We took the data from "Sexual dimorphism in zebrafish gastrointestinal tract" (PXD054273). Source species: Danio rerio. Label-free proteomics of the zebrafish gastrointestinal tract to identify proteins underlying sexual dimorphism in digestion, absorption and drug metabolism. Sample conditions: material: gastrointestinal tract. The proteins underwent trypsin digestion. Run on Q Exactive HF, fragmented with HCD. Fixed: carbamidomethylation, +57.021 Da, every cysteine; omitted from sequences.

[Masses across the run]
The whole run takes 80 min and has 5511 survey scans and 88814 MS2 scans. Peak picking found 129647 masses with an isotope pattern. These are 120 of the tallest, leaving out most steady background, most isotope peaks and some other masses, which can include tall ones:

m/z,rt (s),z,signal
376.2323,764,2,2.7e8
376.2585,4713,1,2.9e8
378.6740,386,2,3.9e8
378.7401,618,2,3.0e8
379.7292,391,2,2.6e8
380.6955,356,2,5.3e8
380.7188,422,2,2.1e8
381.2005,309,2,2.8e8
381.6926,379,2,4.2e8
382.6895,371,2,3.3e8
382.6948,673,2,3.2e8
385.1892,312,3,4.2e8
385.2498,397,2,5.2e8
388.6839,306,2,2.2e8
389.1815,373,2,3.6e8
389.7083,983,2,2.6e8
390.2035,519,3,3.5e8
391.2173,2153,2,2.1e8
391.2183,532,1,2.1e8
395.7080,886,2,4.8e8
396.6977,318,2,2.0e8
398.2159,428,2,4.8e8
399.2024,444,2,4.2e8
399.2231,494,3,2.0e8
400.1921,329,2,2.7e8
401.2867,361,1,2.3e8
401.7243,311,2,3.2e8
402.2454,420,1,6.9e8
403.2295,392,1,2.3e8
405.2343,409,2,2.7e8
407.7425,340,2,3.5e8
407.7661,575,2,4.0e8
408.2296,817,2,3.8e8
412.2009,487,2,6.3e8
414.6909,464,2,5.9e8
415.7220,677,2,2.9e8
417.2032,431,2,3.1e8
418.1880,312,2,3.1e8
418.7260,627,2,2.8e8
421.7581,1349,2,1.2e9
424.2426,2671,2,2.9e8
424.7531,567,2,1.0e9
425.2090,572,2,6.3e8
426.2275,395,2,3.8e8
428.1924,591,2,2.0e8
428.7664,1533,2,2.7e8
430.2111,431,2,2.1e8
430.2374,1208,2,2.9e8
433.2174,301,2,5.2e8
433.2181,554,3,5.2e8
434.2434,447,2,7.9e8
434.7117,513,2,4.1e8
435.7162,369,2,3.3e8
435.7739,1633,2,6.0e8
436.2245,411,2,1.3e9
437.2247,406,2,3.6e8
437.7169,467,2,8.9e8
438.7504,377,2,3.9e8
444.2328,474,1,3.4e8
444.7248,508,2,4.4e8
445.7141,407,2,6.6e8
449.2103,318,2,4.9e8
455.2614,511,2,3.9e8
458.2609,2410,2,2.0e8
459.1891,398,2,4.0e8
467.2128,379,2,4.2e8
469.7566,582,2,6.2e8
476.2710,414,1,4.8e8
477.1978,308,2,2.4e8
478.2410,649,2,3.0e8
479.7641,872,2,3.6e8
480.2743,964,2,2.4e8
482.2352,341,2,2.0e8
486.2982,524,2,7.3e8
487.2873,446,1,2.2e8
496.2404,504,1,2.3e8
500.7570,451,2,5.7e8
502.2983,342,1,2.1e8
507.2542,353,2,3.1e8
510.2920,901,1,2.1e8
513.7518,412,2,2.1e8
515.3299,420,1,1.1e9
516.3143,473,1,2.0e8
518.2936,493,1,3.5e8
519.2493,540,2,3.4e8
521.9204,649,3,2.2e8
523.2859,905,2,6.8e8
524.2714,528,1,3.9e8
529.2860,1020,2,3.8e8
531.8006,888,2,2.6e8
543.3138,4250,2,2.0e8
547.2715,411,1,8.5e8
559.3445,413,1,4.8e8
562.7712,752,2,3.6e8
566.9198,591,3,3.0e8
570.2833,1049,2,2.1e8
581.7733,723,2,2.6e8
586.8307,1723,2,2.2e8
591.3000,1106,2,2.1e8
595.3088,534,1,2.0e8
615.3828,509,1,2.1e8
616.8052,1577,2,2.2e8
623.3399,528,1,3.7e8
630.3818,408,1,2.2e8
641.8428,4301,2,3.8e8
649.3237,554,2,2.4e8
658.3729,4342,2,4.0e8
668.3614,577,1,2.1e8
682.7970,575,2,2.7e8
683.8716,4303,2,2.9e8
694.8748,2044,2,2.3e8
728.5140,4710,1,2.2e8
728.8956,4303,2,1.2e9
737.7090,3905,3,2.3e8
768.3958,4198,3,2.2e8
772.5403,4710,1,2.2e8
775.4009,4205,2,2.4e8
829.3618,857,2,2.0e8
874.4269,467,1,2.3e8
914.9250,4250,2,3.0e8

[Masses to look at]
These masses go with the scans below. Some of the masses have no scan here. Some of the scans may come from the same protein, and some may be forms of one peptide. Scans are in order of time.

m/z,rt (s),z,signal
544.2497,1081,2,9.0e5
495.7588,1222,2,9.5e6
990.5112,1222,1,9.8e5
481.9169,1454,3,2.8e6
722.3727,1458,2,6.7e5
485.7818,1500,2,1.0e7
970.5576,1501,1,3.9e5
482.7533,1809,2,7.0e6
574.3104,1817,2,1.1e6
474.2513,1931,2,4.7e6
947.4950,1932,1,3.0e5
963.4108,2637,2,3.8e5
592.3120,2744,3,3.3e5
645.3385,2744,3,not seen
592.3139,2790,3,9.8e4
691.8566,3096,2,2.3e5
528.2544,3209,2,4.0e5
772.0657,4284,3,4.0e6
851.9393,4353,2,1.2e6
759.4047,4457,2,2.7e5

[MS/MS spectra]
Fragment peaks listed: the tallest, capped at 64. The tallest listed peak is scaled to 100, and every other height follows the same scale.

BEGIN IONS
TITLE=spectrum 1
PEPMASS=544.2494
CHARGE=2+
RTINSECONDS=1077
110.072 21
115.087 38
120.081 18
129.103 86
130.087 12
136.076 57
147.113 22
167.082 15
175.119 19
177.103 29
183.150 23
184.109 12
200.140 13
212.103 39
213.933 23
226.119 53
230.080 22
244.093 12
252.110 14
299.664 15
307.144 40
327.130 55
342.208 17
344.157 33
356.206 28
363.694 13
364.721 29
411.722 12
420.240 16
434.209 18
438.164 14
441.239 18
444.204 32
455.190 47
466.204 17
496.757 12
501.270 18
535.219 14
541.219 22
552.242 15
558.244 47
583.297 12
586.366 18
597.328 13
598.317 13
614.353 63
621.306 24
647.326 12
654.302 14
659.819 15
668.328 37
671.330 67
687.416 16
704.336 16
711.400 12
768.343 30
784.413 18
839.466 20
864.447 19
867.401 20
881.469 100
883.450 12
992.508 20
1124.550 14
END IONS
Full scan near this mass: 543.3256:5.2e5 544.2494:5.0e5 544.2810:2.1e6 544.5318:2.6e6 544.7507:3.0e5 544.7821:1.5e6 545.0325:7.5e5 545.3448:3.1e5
Labelled peaks:
a2	129.10
immonium Y	136.08
y1	175.12
y7-CH4SO^2	434.21
y7^2	466.20
y5	621.31
y6-CH4SO	704.34
y6	768.34
y7-CH4SO	867.40
Best candidate: GVYM[Oxidation]EM[Oxidation]LGR, probability 90%
Likely also present: KKEDLPQPNDQPIINHCK, 4+, precursor 544.28. Ions: y1 147.11, y2 307.14, y3 444.20, b4 501.27, y4 558.24, b5 614.35, y5 671.33, b6 711.40, y6 784.41, b7 839.47, y7 881.47, y9 1124.55

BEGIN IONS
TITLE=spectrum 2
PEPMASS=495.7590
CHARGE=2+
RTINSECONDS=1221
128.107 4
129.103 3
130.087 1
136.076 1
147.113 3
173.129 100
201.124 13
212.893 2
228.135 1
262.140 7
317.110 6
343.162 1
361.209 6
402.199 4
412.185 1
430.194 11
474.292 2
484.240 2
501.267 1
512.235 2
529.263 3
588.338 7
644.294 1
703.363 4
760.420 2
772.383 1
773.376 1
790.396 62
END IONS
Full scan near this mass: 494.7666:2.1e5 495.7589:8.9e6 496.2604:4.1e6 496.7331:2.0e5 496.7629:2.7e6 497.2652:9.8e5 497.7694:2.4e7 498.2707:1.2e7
Labelled peaks:
y1-H2O	129.10
y1-NH3	130.09
y1	147.11
a2	173.13
b2	201.12
int NL	228.14
y2	262.14
int SDN	317.11
int DNL	343.16
y3	361.21
int ISDN	430.19
y4	474.29
y5	588.34
y6	703.36
y7-H2O	772.38
y7-NH3	773.38
y7	790.40
Best candidate: SISDNLVDK, probability 99%

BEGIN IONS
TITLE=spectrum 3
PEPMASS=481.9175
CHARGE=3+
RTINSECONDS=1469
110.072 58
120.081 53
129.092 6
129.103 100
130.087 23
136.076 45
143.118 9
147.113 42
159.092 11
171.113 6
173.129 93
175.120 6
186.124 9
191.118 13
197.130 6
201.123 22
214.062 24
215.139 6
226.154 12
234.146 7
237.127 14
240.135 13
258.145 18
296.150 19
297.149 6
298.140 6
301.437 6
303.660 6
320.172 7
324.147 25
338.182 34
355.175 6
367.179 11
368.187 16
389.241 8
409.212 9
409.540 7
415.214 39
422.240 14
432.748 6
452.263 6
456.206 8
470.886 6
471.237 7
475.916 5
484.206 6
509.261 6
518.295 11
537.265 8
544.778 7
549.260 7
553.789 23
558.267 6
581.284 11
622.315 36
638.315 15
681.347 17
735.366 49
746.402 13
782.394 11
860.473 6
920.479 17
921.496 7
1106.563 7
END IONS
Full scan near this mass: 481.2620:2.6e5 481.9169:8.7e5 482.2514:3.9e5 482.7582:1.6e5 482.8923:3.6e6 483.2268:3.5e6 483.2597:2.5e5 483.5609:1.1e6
Labelled peaks:
immonium H	110.07
immonium F	120.08
y1-H2O	129.10
y1-NH3	130.09
y1	147.11
immonium W	159.09
a2	173.13
int GK	186.12
b2	201.12
int KP	226.15
y2-NH3	258.15
int HW-CO	296.15
b3-H2O	320.17
int HW	324.15
b3	338.18
y6^2	368.19
y10^3	415.21
y3	422.24
parent-H2O^3	475.92
int HWGK	509.26
y4	537.27
y9-H2O^2	544.78
y9^2	553.79
b5	581.28
y10^2	622.32
y5	638.32
y6	735.37
y8	920.48
y9	1106.56
Best candidate: TVHWGKPTDFQK, probability 99%

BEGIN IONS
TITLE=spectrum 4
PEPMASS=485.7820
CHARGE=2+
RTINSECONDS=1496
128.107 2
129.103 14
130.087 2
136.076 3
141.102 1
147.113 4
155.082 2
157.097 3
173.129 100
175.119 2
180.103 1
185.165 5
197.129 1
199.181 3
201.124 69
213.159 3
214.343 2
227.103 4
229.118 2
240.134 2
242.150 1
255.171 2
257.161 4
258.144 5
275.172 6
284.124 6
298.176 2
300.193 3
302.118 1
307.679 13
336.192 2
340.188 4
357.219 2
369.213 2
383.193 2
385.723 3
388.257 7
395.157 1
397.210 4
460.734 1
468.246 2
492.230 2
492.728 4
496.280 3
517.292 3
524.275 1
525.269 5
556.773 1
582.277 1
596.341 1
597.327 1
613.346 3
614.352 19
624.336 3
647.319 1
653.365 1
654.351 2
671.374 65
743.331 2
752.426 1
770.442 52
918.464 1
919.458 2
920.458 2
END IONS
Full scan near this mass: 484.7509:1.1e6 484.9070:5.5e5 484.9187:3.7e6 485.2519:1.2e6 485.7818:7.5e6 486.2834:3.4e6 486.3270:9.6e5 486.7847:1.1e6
Labelled peaks:
y1-H2O	129.10
y1-NH3	130.09
y1	147.11
int GP	155.08
int VG	157.10
a2	173.13
int LV-CO	185.17
b2	201.12
int LV	213.16
int PE	227.10
int LQ	242.15
y2-H2O	257.16
y2-NH3	258.14
y2	275.17
int GPE	284.12
b3	300.19
y5^2	307.68
y6^2	336.19
int PEL	340.19
int VGPE	383.19
y7^2	385.72
y3	388.26
int GPEL	397.21
int PELQ	468.25
y5-H2O	596.34
y5-NH3	597.33
y5	614.35
y6-H2O	653.37
y6-NH3	654.35
y6	671.37
y7-H2O	752.43
y7	770.44
Best candidate: SLVGPELQK, probability 99%

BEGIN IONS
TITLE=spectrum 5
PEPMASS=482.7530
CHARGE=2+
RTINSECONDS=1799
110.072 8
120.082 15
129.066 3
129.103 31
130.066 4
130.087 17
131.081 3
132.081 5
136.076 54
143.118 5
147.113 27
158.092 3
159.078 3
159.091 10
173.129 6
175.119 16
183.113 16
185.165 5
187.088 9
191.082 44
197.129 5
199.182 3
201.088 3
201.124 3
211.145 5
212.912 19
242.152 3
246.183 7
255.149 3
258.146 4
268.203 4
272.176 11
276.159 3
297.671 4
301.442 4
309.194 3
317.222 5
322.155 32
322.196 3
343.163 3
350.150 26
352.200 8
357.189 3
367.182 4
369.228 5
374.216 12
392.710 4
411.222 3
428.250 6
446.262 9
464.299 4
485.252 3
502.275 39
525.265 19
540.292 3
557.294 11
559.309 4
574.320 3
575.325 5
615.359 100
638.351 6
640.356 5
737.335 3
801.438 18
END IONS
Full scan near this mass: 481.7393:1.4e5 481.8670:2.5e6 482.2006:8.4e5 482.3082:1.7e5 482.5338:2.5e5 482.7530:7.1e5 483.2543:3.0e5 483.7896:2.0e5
Labelled peaks:
immonium Y	136.08
y1-NH3	158.09
immonium W	159.09
y1	175.12
int IQ	242.15
a2	322.16
b2	350.15
y3-NH3	357.19
y3	374.22
y6-NH3^2	392.71
y4-NH3	485.25
y4	502.28
y5	615.36
y6	801.44
Best candidate: YWIQAQR, probability 98%

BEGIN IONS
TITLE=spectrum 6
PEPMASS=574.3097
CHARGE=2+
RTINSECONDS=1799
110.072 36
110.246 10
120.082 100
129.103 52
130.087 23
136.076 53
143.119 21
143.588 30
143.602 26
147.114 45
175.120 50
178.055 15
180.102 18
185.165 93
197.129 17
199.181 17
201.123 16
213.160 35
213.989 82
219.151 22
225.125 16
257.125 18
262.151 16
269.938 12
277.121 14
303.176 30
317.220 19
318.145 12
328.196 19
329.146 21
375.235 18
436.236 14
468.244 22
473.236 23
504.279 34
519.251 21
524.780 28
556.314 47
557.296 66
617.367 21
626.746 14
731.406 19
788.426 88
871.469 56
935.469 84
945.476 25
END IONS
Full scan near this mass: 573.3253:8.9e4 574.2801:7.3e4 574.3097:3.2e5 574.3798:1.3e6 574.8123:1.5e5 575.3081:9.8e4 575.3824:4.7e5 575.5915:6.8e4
Labelled peaks:
y1	175.12
a2	185.17
b2	213.16
y2	262.15
y3	375.24
y4	504.28
y9^2	524.78
y5	617.37
y6	731.41
y7	788.43
y8-CH4SO	871.47
y8	935.47
Best candidate: VLM[Oxidation]GNIEISR, probability 99%

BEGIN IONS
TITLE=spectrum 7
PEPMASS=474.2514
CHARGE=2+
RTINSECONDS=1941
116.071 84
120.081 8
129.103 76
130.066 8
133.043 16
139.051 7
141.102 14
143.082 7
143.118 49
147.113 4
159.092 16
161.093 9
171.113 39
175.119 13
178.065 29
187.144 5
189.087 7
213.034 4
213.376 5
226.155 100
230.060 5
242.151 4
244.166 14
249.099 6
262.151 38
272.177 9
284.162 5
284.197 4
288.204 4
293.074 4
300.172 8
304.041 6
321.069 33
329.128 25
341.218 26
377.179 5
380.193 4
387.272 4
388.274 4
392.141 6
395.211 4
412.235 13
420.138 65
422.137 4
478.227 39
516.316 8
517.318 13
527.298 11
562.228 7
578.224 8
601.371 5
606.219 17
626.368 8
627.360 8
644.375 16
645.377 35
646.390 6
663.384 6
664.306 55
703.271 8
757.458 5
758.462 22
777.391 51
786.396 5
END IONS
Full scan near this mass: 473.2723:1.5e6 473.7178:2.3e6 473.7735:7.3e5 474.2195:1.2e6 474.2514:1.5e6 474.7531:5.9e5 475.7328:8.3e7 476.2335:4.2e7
Labelled peaks:
a2	143.12
immonium W	159.09
b2	171.11
y1	175.12
y2	262.15
b3	284.20
y3	377.18
y6-H2O^2	380.19
y4	478.23
y5	664.31
y6	777.39
Best candidate: AVLWTDSR, probability 99%
Likely also present: CCVWPKP, 2+, precursor 473.72. Ions: y1 116.07, y2 244.17, b2 321.07, y3 341.22, b3 420.14, y4 527.30, b4 606.22, y5 626.37, b5 703.27, y6 786.40

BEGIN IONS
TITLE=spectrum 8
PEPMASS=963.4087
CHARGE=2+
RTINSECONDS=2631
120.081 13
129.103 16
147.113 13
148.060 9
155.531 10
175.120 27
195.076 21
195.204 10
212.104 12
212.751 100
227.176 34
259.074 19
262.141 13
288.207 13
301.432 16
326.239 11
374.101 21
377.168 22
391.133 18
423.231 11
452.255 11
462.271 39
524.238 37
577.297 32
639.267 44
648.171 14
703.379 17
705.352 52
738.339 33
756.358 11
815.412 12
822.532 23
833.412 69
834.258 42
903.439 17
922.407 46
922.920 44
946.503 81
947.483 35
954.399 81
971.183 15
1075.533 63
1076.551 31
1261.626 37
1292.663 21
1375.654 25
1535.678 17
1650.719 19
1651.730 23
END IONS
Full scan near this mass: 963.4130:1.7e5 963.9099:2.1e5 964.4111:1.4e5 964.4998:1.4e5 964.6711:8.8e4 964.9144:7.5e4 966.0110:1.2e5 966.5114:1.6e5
Labelled peaks:
y1	175.12
b2-CH4SO	212.10
b2-NH3	259.07
y2	288.21
b3-NH3	374.10
b3	391.13
y4	462.27
y5	577.30
b5-NH3	648.17
y6	705.35
y7-H2O	815.41
y7	833.41
b6-NH3	834.26
y8	946.50
parent-H2O^2	954.40
y9	1075.53
y10	1261.63
y11	1375.65
y12	1535.68
y13	1650.72
y13 13C	1651.73
Best candidate: QM[Oxidation]DCNWELQQDSSIR, probability 99%

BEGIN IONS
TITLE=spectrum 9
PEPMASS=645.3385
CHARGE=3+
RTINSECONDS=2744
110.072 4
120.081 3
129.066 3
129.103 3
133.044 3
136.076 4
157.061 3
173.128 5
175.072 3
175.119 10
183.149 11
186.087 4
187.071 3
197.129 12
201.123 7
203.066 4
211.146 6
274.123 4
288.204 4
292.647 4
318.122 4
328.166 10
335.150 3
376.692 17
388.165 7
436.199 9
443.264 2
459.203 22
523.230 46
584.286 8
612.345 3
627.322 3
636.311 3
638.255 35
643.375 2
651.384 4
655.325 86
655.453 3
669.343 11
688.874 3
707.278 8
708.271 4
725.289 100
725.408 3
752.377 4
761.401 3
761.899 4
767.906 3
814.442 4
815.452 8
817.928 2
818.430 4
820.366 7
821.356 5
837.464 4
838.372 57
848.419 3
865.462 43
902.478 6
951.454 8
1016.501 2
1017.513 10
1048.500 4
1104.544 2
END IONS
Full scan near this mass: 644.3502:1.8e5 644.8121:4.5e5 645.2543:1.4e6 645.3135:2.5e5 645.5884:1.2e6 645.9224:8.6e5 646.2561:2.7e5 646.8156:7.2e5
Labelled peaks: -
Best candidate: unknown

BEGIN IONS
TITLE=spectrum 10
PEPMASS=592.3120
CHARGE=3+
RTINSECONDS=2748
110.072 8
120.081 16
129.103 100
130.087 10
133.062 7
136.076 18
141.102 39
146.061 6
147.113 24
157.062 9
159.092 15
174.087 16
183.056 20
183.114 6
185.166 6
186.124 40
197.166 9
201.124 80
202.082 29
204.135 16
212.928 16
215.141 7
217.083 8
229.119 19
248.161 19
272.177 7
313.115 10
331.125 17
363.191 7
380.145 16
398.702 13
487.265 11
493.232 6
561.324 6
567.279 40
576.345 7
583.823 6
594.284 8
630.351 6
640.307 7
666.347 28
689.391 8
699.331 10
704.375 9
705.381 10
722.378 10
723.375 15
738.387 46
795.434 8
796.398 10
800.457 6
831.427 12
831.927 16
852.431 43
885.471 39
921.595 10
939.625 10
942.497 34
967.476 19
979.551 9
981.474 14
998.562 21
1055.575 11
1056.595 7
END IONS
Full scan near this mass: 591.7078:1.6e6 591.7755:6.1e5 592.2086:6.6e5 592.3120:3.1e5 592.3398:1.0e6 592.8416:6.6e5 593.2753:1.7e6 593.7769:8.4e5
Labelled peaks:
immonium W	159.09
a2	272.18
y7^2	398.70
y4	487.27
y11^2	630.35
y13^2	738.39
y7	796.40
y14^2	831.43
y14^2 13C	831.93
Best candidate: IWTDRPPLPPDNPTR, probability 90%
Likely also present: NSEWVGFDTK, 2+, precursor 591.78. Ions: y1 147.11, b2 202.08, y2 248.16, b3 331.13, y3 363.19, y5 567.28, y6 666.35, y7 852.43, y8 981.47

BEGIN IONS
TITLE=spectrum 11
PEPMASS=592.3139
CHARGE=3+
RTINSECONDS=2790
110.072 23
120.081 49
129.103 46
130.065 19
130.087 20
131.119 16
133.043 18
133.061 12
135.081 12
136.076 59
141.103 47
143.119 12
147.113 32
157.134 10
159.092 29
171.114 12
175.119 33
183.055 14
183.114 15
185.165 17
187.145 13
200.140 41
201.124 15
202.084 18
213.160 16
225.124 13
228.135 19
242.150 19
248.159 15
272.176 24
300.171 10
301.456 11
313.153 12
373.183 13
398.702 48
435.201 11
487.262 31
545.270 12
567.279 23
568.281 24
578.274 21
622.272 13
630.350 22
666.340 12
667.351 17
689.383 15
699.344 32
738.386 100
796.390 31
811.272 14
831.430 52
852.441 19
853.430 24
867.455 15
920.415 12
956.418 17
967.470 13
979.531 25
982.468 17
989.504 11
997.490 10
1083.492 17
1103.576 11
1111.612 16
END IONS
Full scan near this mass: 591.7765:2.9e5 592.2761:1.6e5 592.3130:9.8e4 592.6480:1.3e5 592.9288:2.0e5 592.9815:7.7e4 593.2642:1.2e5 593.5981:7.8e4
The same precursor as scan 10. The peaks in common include scan 10's y4, y7, y7^2, y11^2, y13^2 and y14^2.
Labelled peaks:
immonium W	159.09
y1	175.12
a2	272.18
b2	300.17
int NPT	313.15
int TDR	373.18
y7^2	398.70
y4	487.26
y11^2	630.35
y6	699.34
y13^2	738.39
y7	796.39
y14^2	831.43
b8	979.53
y9-NH3	989.50
y10	1103.58
Best candidate: IWTDRPPLPPDNPTR, probability 99%

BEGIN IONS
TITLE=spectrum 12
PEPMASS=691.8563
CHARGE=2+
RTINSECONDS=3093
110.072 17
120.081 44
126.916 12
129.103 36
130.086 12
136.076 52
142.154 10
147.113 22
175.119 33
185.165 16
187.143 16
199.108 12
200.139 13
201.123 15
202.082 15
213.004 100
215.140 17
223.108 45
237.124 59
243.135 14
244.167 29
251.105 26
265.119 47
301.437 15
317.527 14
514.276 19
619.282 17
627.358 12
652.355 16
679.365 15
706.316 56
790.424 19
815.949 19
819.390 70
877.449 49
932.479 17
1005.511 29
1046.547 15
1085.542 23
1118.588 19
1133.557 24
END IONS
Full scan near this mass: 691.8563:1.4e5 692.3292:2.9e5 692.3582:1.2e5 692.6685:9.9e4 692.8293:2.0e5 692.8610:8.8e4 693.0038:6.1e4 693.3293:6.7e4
Labelled peaks:
immonium Y	136.08
a2	237.12
b2	265.12
y4	514.28
y5	627.36
y6	790.42
y7	877.45
y8	1005.51
y9	1118.59
Best candidate: TYLQSYLQRPN, probability 99%

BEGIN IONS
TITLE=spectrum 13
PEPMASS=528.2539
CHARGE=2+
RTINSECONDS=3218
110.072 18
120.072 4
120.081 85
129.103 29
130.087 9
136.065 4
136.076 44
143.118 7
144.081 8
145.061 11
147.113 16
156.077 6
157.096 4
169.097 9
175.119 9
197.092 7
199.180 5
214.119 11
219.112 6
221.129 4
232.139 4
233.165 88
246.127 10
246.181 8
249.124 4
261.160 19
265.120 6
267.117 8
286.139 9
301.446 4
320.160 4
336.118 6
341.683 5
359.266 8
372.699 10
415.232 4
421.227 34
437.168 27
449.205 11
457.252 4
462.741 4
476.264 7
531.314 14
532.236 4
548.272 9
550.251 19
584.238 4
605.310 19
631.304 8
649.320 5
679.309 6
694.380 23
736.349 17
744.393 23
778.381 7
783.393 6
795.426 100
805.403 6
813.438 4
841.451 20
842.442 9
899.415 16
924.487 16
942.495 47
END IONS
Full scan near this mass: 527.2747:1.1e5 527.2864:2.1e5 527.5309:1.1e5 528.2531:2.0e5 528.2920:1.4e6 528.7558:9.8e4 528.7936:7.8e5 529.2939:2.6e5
Labelled peaks:
a2	129.10
immonium Y	136.08
b2	157.10
y1	175.12
y2	232.14
b3	320.16
y4	476.26
y5	605.31
y6	736.35
y7	899.42
Best candidate: GVYMEMLGR, probability 99%

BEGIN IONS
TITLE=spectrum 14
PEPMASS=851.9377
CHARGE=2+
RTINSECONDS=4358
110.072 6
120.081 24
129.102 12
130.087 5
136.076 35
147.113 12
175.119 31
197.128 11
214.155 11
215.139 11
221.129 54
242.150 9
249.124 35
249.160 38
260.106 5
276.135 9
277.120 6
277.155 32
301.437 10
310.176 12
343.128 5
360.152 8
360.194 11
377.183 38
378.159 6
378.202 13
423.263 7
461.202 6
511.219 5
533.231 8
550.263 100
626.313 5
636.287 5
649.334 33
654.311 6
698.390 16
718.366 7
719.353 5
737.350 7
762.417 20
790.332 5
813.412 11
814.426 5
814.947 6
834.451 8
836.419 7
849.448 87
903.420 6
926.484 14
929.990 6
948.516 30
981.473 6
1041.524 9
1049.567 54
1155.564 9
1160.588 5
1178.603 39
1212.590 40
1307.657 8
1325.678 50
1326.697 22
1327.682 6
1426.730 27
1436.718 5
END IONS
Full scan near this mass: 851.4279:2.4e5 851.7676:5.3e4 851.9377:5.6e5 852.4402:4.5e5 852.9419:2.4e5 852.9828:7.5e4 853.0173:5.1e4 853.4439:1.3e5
Labelled peaks:
immonium F	120.08
immonium Y	136.08
y1	175.12
int VP	197.13
int LT	215.14
int TF-CO	221.13
int TF	249.12
a2	249.16
int FE	277.12
b2	277.16
b3-H2O	360.19
b3	378.20
y4-NH3	533.23
y4	550.26
y5	649.33
b5	654.31
b6-H2O	737.35
y6	762.42
b7-H2O	836.42
y7	849.45
y8	948.52
y9	1049.57
y10-H2O	1160.59
y10	1178.60
y11-H2O	1307.66
y11	1325.68
y12	1426.73
Best candidate: YLTFETVSLVPYDR, probability 99%

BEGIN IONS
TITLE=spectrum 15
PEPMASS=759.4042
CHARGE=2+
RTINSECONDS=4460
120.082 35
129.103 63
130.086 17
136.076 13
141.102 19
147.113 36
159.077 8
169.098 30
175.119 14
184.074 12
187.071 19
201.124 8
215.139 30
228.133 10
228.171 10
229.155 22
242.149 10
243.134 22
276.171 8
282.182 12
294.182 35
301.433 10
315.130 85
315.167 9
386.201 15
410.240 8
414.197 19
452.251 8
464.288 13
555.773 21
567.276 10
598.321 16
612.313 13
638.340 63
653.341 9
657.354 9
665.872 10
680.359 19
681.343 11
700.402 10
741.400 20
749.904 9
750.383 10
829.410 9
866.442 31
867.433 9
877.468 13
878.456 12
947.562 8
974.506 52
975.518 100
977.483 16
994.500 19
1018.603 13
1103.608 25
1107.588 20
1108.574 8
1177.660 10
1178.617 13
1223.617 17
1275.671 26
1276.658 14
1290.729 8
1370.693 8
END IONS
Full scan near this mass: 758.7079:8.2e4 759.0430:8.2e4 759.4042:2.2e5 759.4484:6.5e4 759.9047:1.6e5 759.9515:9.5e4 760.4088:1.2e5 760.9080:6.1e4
Labelled peaks:
immonium F	120.08
y1-H2O	129.10
y1-NH3	130.09
y1	147.11
y2-NH3	201.12
a2	215.14
b2	243.13
int PAL	282.18
int PALQ	410.24
y4	452.25
y5	567.28
y11^2	638.34
y6	680.36
y7	866.44
y8-NH3	977.48
y8	994.50
y9	1107.59
y10	1178.62
y11	1275.67
Best candidate: LEPALQWLDFSAK, probability 99%

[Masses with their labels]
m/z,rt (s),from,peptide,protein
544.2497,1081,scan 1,GVYM[Oxidation]EM[Oxidation]LGR,xpnpep2
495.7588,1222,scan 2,SISDNLVDK,xpnpep2
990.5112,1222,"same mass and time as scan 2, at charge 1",SISDNLVDK,xpnpep2
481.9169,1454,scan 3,TVHWGKPTDFQK,xpnpep2
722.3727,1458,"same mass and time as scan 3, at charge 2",TVHWGKPTDFQK,xpnpep2
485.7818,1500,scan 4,SLVGPELQK,xpnpep2
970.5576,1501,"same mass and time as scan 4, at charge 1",SLVGPELQK,xpnpep2
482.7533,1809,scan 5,YWIQAQR,xpnpep2
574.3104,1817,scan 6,VLM[Oxidation]GNIEISR,xpnpep2
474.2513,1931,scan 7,AVLWTDSR,xpnpep2
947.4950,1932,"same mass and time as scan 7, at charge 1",AVLWTDSR,xpnpep2
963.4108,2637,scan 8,QM[Oxidation]DCNWELQQDSSIR,xpnpep2
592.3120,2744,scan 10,IWTDRPPLPPDNPTR,xpnpep2
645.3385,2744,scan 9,unassigned,-
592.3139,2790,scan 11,IWTDRPPLPPDNPTR,xpnpep2
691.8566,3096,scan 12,TYLQSYLQRPN,xpnpep2
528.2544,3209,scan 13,GVYMEMLGR,xpnpep2
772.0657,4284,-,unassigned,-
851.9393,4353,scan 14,YLTFETVSLVPYDR,xpnpep2
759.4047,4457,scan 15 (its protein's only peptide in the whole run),LEPALQWLDFSAK,retreg3 (rests on one peptide)

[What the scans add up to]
- Scans 1, 2, 3, 4, 5, 6, 7, 8, 10, 11, 12, 13 and 14: 11 peptides of X-prolyl aminopeptidase (aminopeptidase P) 2, membrane-bound (xpnpep2, Q6ZM25). These scans cover residues 135-164, 208-231, 335-345, 492-503, 509-518, 527-535, 612-625 and 650-658 of its 703 residues.